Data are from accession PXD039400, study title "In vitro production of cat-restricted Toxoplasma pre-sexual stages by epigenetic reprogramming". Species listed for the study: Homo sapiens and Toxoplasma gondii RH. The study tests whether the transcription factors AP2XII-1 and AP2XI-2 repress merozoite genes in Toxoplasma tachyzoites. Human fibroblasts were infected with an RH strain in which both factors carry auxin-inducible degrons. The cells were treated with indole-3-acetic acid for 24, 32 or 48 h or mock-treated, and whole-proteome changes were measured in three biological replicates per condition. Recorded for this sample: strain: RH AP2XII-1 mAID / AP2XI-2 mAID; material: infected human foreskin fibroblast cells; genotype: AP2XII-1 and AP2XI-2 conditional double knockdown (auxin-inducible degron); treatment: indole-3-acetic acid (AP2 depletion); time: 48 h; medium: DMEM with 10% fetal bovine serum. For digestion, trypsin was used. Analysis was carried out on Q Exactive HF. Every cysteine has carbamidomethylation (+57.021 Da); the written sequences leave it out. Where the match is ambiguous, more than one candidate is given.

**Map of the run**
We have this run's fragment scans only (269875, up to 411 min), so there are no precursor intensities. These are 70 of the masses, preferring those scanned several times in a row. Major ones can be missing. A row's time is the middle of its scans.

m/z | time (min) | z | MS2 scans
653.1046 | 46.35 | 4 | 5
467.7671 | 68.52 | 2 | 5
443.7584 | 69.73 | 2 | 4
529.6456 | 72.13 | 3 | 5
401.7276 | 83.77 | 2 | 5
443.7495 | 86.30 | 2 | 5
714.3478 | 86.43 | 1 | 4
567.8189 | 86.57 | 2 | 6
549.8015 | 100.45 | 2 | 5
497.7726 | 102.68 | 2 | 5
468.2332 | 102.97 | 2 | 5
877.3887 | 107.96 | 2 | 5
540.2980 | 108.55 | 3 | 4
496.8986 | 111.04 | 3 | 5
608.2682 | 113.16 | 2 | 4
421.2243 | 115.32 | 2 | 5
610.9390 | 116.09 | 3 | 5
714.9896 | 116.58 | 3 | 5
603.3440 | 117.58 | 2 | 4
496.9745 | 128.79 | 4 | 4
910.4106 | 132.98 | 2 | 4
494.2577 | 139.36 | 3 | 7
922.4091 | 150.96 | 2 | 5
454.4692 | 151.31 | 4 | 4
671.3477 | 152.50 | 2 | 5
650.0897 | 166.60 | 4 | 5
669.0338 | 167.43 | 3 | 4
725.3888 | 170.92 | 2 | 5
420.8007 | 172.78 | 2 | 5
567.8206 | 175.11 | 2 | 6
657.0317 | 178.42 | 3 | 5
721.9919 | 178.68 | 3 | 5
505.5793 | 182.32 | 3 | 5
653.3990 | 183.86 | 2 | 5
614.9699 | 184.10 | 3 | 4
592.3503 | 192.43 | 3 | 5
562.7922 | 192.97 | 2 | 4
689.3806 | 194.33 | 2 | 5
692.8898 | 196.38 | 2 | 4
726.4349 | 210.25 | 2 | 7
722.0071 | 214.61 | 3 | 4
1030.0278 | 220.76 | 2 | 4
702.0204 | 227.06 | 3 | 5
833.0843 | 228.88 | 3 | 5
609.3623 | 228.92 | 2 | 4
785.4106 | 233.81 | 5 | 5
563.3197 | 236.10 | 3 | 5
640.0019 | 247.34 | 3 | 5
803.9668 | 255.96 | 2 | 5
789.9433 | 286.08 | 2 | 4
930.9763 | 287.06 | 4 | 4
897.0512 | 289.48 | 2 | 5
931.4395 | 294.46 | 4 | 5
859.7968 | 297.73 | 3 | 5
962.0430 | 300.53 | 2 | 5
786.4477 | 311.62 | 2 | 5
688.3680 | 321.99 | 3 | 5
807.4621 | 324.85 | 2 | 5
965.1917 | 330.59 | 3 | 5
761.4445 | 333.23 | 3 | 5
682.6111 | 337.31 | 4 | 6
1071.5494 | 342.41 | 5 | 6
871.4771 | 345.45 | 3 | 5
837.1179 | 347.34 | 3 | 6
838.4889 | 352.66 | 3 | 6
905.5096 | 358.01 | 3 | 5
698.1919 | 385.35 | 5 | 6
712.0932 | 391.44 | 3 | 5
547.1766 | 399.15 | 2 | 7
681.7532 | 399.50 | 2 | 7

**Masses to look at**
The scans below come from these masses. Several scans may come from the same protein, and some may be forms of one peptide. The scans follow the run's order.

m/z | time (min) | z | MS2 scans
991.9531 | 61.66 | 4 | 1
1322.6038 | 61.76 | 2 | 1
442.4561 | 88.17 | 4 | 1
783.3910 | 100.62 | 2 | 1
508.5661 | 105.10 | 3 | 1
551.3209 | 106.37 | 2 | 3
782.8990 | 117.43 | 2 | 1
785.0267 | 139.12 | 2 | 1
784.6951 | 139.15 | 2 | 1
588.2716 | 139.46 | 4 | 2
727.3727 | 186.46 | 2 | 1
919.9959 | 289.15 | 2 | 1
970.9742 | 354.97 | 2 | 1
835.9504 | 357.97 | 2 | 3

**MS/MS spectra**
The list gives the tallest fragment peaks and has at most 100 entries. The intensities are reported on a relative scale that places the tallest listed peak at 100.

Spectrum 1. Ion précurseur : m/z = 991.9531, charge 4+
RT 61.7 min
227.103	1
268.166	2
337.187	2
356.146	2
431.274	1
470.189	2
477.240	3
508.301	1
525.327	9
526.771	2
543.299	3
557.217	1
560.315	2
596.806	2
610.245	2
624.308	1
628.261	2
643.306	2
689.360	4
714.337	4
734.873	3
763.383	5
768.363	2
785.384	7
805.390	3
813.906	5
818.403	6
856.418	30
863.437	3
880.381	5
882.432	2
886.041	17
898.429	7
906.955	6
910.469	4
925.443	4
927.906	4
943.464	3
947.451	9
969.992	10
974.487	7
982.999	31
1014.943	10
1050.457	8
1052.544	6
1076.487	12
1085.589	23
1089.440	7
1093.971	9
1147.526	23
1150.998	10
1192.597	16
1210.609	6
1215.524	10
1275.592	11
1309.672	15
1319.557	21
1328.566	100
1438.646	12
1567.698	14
Ranked matches:
1. GKEEQAAAAPVASVPEENSASSATDEYQAEEEEEQKR [very high, 99%]
Source protein: Signal peptidase complex subunit 2 (BN1205_026355, A0A0F7UXE8, Toxoplasma gondii)
Matched peaks: 1328.566 -> y23++, 856.418 -> b9, 1147.526 -> y9, 1319.557 -> y23-H2O++, 886.041 -> y23+++, 1192.597 -> b13-H2O, 1309.672 -> b14, 1567.698 -> y12, 1076.487 -> y8, 1438.646 -> y11, 1275.592 -> y10, 1215.524 -> y21++, 1150.998 -> y20++, 1014.943 -> y17++, 947.451 -> y7, 1093.971 -> y19++, 1050.457 -> y18++, 785.384 -> b8, 818.403 -> y6, 1210.609 -> b13, 1052.544 -> b11, 927.906 -> y15++, 714.337 -> b7, 689.360 -> y5, 477.240 -> b10++, 596.806 -> b13-H2O++, 628.261 -> int. PEENSA, 560.315 -> y4, 470.189 -> int. PEEN, 356.146 -> int. PEE, 643.306 -> b6, 768.363 -> b8-NH3, 526.771 -> b11++, 268.166 -> int. APV, 431.274 -> y3, 227.103 -> int. PE

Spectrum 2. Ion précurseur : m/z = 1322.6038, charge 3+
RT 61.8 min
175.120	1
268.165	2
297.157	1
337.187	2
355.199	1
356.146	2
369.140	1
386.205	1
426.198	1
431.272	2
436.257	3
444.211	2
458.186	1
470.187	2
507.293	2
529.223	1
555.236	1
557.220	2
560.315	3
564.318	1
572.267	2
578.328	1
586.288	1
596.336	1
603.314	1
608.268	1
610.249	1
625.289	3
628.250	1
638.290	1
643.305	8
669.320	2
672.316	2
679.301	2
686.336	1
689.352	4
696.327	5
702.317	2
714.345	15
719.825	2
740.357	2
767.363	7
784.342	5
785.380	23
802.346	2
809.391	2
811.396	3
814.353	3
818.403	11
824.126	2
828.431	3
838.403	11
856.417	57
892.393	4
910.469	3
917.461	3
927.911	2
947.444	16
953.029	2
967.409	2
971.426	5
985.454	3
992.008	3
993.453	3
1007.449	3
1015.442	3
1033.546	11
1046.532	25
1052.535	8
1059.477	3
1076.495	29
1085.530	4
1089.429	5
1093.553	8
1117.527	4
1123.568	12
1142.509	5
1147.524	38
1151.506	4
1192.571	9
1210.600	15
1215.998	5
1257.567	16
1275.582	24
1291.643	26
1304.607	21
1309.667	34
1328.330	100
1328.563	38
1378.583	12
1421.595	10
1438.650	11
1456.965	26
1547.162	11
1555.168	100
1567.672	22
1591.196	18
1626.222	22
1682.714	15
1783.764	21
Ranked matches:
1. GKEEQAAAAPVASVPEENSASSATDEYQAEEEEEQKR as its M+1 isotope [very high, 99%]
Source protein: Signal peptidase complex subunit 2 (BN1205_026355, A0A0F7UXE8, Toxoplasma gondii)
Matched peaks: 1555.168 -> y28++, 856.417 -> b9, 1147.524 -> y9, 1328.563 -> y23++, 1309.667 -> b14, 1076.495 -> y8, 1291.643 -> b14-H2O, 1275.582 -> y10, 785.380 -> b8, 1626.222 -> y30++, 1567.672 -> y12, 1783.764 -> y14, 1257.567 -> y10-H2O, 947.444 -> y7, 1682.714 -> y13, 714.345 -> b7, 1210.600 -> b13, 1123.568 -> b12, 818.403 -> y6, 838.403 -> b9-H2O, 1438.650 -> y11, 1421.595 -> y25++, 1052.535 -> b11, 643.305 -> b6, 767.363 -> b8-H2O, 971.426 -> y16++, 696.327 -> b7-H2O, 784.342 -> y12++, 892.393 -> y14++, 689.352 -> y5, 625.289 -> b6-H2O, 1059.477 -> y8-NH3, 560.315 -> y4, 431.272 -> y3, 572.267 -> b5, 470.187 -> int. PEEN, 927.911 -> y15++, 557.220 -> int. PEENS, 719.825 -> y11++, 268.165 -> int. APV, 444.211 -> b4, 356.146 -> int. PEE, 175.120 -> y1, 638.290 -> y10++, 426.198 -> b4-H2O, 355.199 -> int. PVAS, 458.186 -> int. EEQA, 297.157 -> b3-H2O, 555.236 -> b5-NH3, 386.205 -> int. EQK

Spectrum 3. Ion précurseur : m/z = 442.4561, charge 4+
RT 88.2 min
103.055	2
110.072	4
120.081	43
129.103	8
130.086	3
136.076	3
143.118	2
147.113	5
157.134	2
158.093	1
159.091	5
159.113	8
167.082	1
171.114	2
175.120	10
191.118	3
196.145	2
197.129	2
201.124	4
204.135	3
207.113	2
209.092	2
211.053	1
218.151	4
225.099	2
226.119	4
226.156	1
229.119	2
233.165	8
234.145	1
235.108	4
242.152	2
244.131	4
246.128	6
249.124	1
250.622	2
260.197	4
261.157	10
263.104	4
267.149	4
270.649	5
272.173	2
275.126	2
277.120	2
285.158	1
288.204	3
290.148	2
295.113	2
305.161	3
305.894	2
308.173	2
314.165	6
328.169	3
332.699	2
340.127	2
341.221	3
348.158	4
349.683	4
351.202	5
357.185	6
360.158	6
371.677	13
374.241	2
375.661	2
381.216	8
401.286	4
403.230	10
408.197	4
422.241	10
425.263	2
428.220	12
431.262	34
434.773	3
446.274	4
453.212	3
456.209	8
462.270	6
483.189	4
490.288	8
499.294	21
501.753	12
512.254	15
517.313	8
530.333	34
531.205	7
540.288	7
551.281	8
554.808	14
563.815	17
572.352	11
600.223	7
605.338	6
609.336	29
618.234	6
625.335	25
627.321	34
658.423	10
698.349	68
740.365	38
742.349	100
Ranked matches:
1. DKDGDSFFIDSHIDR [very high, 99%]
Source protein: Signal peptidase complex subunit 2 (BN1205_026355, A0A0F7UXE8, Toxoplasma gondii)
Matched peaks: 742.349 -> y6, 120.081 -> immonium F, 627.321 -> y5, 371.677 -> y6++, 428.220 -> y7++, 501.753 -> y8++, 403.230 -> y3, 175.120 -> y1, 531.205 -> b5, 600.223 -> b6-H2O, 540.288 -> y4, 314.165 -> y5++, 618.234 -> b6, 270.649 -> y4++, 110.072 -> immonium H, 226.119 -> b2-H2O, 244.131 -> b2, 453.212 -> int. IDSH, 305.161 -> y5-H2O++, 290.148 -> y2, 340.127 -> int. DSH, 158.093 -> y1-NH3

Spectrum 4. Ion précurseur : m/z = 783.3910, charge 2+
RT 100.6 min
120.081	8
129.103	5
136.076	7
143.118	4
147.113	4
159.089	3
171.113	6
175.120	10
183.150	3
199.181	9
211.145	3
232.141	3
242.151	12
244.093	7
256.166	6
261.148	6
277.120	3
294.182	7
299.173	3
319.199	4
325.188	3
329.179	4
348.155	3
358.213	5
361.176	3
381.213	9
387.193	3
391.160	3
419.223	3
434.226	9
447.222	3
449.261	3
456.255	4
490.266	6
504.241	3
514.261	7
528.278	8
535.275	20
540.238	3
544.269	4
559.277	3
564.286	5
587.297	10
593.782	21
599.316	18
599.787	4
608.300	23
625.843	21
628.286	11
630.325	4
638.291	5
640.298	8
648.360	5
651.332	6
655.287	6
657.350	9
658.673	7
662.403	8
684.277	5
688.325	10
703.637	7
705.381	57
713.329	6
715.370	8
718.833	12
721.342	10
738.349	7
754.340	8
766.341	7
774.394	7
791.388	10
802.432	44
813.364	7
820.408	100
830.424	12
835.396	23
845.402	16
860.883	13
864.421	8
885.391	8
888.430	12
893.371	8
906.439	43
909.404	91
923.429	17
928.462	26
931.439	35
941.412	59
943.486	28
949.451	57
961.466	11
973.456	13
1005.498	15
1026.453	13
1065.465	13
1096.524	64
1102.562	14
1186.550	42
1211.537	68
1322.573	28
Ranked matches:
1. LLQDFEN[Deamidated]GLTDTAK [very high, 99%]
Source protein: Signal peptidase complex subunit 2 (BN1205_026355, A0A0F7UXE8, Toxoplasma gondii)
Matched peaks: 820.408 -> y8, 1211.537 -> y11, 1096.524 -> y10, 705.381 -> y7, 949.451 -> y9, 931.439 -> y9-H2O, 1322.573 -> y12-NH3, 535.275 -> y5, 599.316 -> b5-H2O, 434.226 -> y4, 199.181 -> a2, 120.081 -> immonium F, 774.394 -> p-H2O++, 648.360 -> y6, 129.103 -> y1-H2O, 147.113 -> y1, 319.199 -> y3, 391.160 -> int. QDF

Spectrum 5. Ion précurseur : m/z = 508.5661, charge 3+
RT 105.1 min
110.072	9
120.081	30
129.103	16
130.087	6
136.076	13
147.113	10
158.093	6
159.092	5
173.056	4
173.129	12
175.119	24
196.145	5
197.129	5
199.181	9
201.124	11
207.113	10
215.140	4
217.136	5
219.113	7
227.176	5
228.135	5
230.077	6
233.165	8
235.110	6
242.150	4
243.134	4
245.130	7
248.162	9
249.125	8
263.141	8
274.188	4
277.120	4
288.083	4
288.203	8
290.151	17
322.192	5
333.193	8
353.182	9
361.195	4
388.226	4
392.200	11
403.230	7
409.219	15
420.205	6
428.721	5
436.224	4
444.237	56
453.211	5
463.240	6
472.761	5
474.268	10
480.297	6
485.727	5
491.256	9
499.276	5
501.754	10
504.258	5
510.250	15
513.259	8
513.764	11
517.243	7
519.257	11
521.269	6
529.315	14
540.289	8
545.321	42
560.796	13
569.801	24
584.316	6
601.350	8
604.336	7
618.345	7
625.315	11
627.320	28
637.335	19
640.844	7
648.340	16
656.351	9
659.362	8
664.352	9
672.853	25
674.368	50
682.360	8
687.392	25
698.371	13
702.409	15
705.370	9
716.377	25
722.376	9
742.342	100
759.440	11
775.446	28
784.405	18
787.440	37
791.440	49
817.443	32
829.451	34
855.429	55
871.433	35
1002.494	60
Compared with scan 3, the neutral mass is about 243.12 Da lighter. Recurring here: that scan's y1, y2, y3, y4, y5, y6 and y8++. Shifted by that mass: that scan's b5 to 288.083 (b3 here).
Ranked matches:
1. DGDSFFIDSHIDR [very high, 99%]
Source protein: Signal peptidase complex subunit 2 (BN1205_026355, A0A0F7UXE8, Toxoplasma gondii)
Matched peaks: 742.342 -> y6, 1002.494 -> y8, 855.429 -> y7, 120.081 -> immonium F, 627.320 -> y5, 175.119 -> y1, 290.151 -> y2, 501.754 -> y8++, 110.072 -> immonium H, 540.289 -> y4, 403.230 -> y3, 158.093 -> y1-NH3, 453.211 -> int. IDSH, 173.056 -> b2, 288.083 -> b3

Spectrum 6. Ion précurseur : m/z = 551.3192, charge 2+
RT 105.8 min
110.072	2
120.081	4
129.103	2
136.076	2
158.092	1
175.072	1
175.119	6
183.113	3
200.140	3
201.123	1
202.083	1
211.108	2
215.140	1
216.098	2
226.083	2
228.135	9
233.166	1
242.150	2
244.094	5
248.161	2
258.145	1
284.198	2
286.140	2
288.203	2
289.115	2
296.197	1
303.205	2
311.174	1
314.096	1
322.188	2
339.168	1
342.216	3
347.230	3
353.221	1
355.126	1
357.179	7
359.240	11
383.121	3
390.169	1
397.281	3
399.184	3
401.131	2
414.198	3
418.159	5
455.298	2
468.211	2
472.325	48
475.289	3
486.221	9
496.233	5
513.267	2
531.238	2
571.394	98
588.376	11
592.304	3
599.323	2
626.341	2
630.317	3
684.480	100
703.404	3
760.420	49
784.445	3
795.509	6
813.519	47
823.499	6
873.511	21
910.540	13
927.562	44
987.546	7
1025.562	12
Ranked matches:
1. SSNELVLAIR [very high, 99%]
Source protein: Signal peptidase complex subunit 2 (BN1205_026355, A0A0F7UXE8, Toxoplasma gondii)
Matched peaks: 684.480 -> y6, 571.394 -> y5, 472.325 -> y4, 813.519 -> y7, 927.562 -> y8, 910.540 -> y8-NH3, 359.240 -> y3, 357.179 -> int. NEL, 795.509 -> y7-H2O, 175.119 -> y1, 418.159 -> b4, 244.094 -> int. NE, 397.281 -> int. LVLA, 342.216 -> y3-NH3, 630.317 -> b6, 401.131 -> b4-NH3, 455.298 -> y4-NH3, 226.083 -> int. NE-H2O, 284.198 -> int. VLA, 216.098 -> int. NE-CO, 288.203 -> y2, 531.238 -> b5, 289.115 -> b3, 339.168 -> int. NEL-H2O, 158.092 -> y1-NH3, 202.083 -> int. SN, 175.072 -> b2
Looks chimeric with: LNIGDLQVTK/2 at m/z 550.82, with 228.135 -> b2, 248.161 -> y2, 347.230 -> y3, 475.289 -> y4, 513.267 -> b5, 588.376 -> y5, 703.404 -> y6, 760.420 -> y7, 873.511 -> y8, 987.546 -> y9

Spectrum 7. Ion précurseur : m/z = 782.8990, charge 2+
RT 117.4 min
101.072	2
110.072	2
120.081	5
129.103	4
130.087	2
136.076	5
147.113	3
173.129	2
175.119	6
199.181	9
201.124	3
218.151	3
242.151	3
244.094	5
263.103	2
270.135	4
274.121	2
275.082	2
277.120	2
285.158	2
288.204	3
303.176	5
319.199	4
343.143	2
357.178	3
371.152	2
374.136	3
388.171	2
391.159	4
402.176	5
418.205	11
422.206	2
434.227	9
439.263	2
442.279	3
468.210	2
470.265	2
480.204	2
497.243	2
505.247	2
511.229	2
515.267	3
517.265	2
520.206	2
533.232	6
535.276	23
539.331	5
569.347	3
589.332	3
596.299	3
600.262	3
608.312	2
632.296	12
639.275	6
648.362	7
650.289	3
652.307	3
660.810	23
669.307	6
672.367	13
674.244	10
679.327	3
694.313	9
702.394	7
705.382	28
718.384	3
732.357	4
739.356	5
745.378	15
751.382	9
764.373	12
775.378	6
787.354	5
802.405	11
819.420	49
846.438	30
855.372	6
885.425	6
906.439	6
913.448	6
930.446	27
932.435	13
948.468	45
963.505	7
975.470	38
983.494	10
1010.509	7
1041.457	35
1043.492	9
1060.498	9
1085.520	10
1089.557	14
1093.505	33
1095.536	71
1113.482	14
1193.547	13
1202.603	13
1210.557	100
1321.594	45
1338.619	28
Against scan 4, this peptide measures about 0.98 Da lighter. The peaks in common include that scan's y1, y3, y4, y5, y6 and y7. Shifted by that mass: scan 4's y8 to 819.420, y9 to 948.468, y10 to 1095.536, y11 to 1210.557.
Ranked matches:
1. LLQDFENGLTDTAK [very high, 99%]
Source protein: Signal peptidase complex subunit 2 (BN1205_026355, A0A0F7UXE8, Toxoplasma gondii)
Matched peaks: 1210.557 -> y11, 1095.536 -> y10, 819.420 -> y8, 1321.594 -> y12-NH3, 948.468 -> y9, 1338.619 -> y12, 705.382 -> y7, 930.446 -> y9-H2O, 535.276 -> y5, 660.810 -> y12-H2O++, 1193.547 -> y11-NH3, 802.405 -> y8-NH3, 434.227 -> y4, 199.181 -> a2, 648.362 -> y6, 120.081 -> immonium F, 244.094 -> int. QD, 319.199 -> y3, 129.103 -> y1-H2O, 357.178 -> int. LQD, 201.124 -> y2-NH3, 242.151 -> int. LQ, 147.113 -> y1, 218.151 -> y2, 277.120 -> int. FE, 517.265 -> y5-H2O, 470.265 -> b4, 520.206 -> int. QDFE, 285.158 -> int. NGL, 263.103 -> int. DF, 130.087 -> y1-NH3, 101.072 -> immonium Q

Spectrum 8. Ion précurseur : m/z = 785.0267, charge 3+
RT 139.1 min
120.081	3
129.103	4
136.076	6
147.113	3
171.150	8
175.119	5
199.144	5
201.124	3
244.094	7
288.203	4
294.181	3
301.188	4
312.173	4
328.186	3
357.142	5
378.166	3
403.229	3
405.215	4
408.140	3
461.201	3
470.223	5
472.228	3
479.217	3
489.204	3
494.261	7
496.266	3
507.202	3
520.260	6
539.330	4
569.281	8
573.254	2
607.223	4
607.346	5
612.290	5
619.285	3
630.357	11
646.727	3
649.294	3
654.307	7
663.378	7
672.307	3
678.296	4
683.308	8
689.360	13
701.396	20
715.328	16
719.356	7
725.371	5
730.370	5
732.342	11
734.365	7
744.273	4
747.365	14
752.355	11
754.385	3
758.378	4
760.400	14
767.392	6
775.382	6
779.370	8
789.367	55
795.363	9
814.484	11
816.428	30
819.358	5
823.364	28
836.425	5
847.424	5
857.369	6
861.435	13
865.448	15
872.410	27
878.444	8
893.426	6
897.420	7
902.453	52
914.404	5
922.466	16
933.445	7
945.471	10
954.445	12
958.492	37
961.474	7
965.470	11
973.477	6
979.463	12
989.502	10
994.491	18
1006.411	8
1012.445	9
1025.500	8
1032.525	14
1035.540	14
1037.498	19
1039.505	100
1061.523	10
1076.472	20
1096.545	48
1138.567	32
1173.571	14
Ranked matches:
1. VVEDYVTDCMVHLGYQEHR as its M+3 isotope [very high, 99%]
Source protein: Signal peptidase complex subunit 2 (BN1205_026355, A0A0F7UXE8, Toxoplasma gondii)
Matched peaks: 1039.505 -> y8, 789.367 -> y6, 902.453 -> y7, 1138.567 -> y9, 823.364 -> y13++, 1076.472 -> y17++, 715.328 -> y11++, 954.445 -> y15++, 732.342 -> y5, 171.150 -> a2, 569.281 -> y4, 520.260 -> y8++, 136.076 -> immonium Y, 199.144 -> b2, 175.119 -> y1, 312.173 -> y2, 408.140 -> int. EDY, 328.186 -> b3, 378.166 -> int. DYV, 479.217 -> int. DYVT

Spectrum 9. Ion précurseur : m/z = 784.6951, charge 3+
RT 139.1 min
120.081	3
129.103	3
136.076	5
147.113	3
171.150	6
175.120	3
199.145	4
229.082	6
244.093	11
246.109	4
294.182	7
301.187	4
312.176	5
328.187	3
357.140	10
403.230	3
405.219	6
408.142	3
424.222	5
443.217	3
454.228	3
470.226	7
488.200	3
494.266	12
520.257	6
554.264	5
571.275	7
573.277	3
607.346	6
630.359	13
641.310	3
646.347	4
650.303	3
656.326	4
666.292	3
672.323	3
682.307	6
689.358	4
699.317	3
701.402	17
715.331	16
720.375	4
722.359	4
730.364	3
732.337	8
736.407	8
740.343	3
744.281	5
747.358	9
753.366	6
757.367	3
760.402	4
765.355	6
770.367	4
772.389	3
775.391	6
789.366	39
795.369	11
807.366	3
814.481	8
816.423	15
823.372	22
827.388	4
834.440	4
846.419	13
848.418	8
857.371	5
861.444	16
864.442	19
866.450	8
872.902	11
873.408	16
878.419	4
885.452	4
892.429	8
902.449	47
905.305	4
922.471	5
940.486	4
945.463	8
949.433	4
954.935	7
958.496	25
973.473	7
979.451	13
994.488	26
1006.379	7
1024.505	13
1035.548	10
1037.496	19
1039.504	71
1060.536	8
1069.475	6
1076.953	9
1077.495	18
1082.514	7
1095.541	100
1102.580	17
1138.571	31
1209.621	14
Ranked matches:
1. VVEDYVTDCMVHLGYQEHR as its M+2 isotope [very high, 99%]
Source protein: Signal peptidase complex subunit 2 (BN1205_026355, A0A0F7UXE8, Toxoplasma gondii)
Matched peaks: 1039.504 -> y8, 902.449 -> y7, 789.366 -> y6, 1138.571 -> y9, 823.372 -> y13++, 715.331 -> y11++, 873.408 -> y14++ isotope, 872.902 -> y14++, 732.337 -> y5, 171.150 -> a2, 520.257 -> y8++, 136.076 -> immonium Y, 312.176 -> y2, 199.145 -> b2, 328.187 -> b3, 175.120 -> y1, 408.142 -> int. EDY, 443.217 -> b4

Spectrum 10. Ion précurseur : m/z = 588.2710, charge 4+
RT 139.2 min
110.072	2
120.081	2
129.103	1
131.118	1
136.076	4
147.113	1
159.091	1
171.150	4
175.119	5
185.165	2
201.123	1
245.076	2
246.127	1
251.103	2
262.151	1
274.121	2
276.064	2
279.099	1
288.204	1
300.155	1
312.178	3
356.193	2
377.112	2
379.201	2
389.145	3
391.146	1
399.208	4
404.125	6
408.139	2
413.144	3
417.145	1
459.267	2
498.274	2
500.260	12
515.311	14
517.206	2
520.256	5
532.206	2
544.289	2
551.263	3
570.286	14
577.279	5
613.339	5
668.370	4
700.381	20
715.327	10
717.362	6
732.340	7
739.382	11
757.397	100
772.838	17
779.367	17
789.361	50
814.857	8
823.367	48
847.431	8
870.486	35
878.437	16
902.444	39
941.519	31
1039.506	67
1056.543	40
Ranked matches:
1. VVEDYVTDCMVHLGYQEHR [very high, 99%]
Source protein: Signal peptidase complex subunit 2 (BN1205_026355, A0A0F7UXE8, Toxoplasma gondii)
Matched peaks: 1039.506 -> y8, 789.361 -> y6, 823.367 -> y13++, 902.444 -> y7, 772.838 -> y12++, 715.327 -> y11++, 814.857 -> y13-NH3++, 732.340 -> y5, 175.119 -> y1, 520.256 -> y8++, 171.150 -> a2, 136.076 -> immonium Y, 551.263 -> y4-H2O, 312.178 -> y2, 276.064 -> int. DC, 251.103 -> int. DY-CO, 377.112 -> int. TDC, 408.139 -> int. EDY, 245.076 -> int. ED, 110.072 -> immonium H, 201.123 -> int. VT, 391.146 -> int. CMV, 279.099 -> int. DY
Looks chimeric with: ICDQWDALGSLTHSR/3 at m/z 586.95, with 262.151 -> y2, 274.121 -> b2, 399.208 -> y3, 500.260 -> y4, 517.206 -> b4, 613.339 -> y5, 757.397 -> y7, 941.519 -> y9, 1056.543 -> y10

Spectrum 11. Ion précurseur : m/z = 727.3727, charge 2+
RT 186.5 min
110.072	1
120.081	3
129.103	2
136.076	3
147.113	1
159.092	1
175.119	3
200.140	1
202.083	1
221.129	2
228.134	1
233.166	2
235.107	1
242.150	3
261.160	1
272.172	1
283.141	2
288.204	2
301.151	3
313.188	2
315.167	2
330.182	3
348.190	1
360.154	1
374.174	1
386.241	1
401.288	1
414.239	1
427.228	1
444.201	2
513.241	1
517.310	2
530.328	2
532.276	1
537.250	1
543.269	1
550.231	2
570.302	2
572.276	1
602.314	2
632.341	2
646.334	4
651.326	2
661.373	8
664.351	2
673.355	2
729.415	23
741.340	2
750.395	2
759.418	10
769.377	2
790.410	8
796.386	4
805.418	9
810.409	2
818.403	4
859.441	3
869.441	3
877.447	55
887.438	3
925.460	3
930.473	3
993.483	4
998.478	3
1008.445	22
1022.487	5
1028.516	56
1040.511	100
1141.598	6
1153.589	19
Ranked matches:
1. VSNLYSEMELLR [very high, 99%]
Source protein: Signal peptidase complex subunit 2 (BN1205_026355, A0A0F7UXE8, Toxoplasma gondii)
Matched peaks: 1040.511 -> y8, 877.447 -> y7, 1153.589 -> y9, 790.410 -> y6, 661.373 -> y5, 175.119 -> y1, 301.151 -> b3, 859.441 -> y7-H2O, 136.076 -> immonium Y, 315.167 -> int. SNL, 283.141 -> b3-H2O, 530.328 -> y4, 288.204 -> y2, 414.239 -> b4, 200.140 -> int. NL-CO, 386.241 -> a4, 202.083 -> int. SN, 401.288 -> y3, 228.134 -> int. NL, 374.174 -> int. MEL

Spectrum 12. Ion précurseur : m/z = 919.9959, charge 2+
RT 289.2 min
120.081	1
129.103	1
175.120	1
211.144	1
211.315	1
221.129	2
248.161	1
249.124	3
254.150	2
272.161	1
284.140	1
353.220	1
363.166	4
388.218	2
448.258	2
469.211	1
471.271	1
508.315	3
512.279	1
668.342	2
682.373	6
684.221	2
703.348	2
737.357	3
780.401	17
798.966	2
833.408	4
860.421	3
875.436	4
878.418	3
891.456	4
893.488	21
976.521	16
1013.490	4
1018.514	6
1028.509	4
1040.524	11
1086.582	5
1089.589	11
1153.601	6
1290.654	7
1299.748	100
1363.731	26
Ranked matches:
1. TFNLPLLM[Oxidation]LGGGGYTIR [very high, 99%]
Source protein: Histone deacetylase 2 (HDAC2, Q92769, Homo sapiens)
Matched peaks: 1299.748 -> y13-CH4SO, 1363.731 -> y13, 893.488 -> y9, 780.401 -> y8, 976.521 -> y10-CH4SO, 1040.524 -> y10, 1153.601 -> y11, 682.373 -> y13++, 363.166 -> b3, 249.124 -> b2, 221.129 -> a2, 120.081 -> immonium F, 175.120 -> y1

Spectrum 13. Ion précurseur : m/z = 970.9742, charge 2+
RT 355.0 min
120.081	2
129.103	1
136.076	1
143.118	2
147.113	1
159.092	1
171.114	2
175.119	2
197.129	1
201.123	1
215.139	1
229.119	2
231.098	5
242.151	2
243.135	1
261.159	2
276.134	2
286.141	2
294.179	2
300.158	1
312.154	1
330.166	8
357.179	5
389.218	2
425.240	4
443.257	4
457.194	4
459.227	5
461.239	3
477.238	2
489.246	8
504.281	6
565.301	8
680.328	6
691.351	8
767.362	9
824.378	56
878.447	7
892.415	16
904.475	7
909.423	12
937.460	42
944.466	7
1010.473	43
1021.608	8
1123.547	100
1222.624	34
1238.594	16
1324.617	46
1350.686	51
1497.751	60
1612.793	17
Ranked matches: no peptide assigned

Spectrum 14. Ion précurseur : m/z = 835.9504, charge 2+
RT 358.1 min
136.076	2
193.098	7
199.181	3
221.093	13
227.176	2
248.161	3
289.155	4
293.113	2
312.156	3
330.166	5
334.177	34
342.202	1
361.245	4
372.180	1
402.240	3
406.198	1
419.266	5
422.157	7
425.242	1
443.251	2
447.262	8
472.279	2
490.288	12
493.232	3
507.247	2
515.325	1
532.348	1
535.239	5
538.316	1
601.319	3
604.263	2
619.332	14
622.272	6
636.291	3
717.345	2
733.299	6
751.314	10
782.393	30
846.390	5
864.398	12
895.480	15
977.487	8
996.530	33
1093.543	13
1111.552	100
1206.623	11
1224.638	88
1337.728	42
Ranked matches:
1. GYLLIDTLYEELTK [very high, 99%]
Source protein: Signal peptidase complex subunit 2 (BN1205_026355, A0A0F7UXE8, Toxoplasma gondii)
Matched peaks: 1111.552 -> y9, 1224.638 -> y10, 1337.728 -> y11, 334.177 -> b3, 996.530 -> y8, 782.393 -> y6, 895.480 -> y7, 619.332 -> y5, 221.093 -> b2, 1093.543 -> y9-H2O, 490.288 -> y4, 1206.623 -> y10-H2O, 447.262 -> b4, 193.098 -> a2, 422.157 -> int. YEE, 535.239 -> int. LYEE, 419.266 -> a4, 330.166 -> int. IDT, 361.245 -> y3, 493.232 -> int. DTLY, 601.319 -> y5-H2O, 199.181 -> int. LL-CO, 248.161 -> y2, 312.156 -> int. IDT-H2O, 472.279 -> y4-H2O, 227.176 -> int. LL, 443.251 -> int. LIDT, 136.076 -> immonium Y, 293.113 -> int. YE, 507.247 -> int. TLYE, 372.180 -> int. EEL, 406.198 -> int. LYE, 342.202 -> int. LID

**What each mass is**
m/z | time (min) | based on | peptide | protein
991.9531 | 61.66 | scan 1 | GKEEQAAAAPVASVPEENSASSATDEYQAEEEEEQKR | Signal peptidase complex subunit 2 (A0A0F7UXE8)
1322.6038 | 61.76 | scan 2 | GKEEQAAAAPVASVPEENSASSATDEYQAEEEEEQKR as its M+1 isotope | Signal peptidase complex subunit 2 (A0A0F7UXE8)
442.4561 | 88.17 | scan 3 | DKDGDSFFIDSHIDR | Signal peptidase complex subunit 2 (A0A0F7UXE8)
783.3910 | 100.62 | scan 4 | LLQDFEN[Deamidated]GLTDTAK | Signal peptidase complex subunit 2 (A0A0F7UXE8)
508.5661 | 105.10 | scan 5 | DGDSFFIDSHIDR | Signal peptidase complex subunit 2 (A0A0F7UXE8)
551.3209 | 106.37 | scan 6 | SSNELVLAIR | Signal peptidase complex subunit 2 (A0A0F7UXE8)
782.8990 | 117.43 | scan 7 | LLQDFENGLTDTAK | Signal peptidase complex subunit 2 (A0A0F7UXE8)
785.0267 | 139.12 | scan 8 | VVEDYVTDCMVHLGYQEHR as its M+3 isotope | Signal peptidase complex subunit 2 (A0A0F7UXE8)
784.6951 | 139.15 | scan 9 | VVEDYVTDCMVHLGYQEHR as its M+2 isotope | Signal peptidase complex subunit 2 (A0A0F7UXE8)
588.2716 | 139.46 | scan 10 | VVEDYVTDCMVHLGYQEHR | Signal peptidase complex subunit 2 (A0A0F7UXE8)
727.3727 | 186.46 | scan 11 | VSNLYSEMELLR | Signal peptidase complex subunit 2 (A0A0F7UXE8)
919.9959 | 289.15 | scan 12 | TFNLPLLM[Oxidation]LGGGGYTIR | HDAC2
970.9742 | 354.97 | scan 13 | unknown | -
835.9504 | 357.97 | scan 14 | GYLLIDTLYEELTK | Signal peptidase complex subunit 2 (A0A0F7UXE8)

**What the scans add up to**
- Scans 1, 2, 3, 4, 5, 6, 7, 8, 9, 10, 11 and 14: 8 peptides of Signal peptidase complex subunit 2 (BN1205_026355, A0A0F7UXE8, Toxoplasma gondii). These scans cover residues 5-41, 52-82, 146-170 and 190-217 of its 228 residues.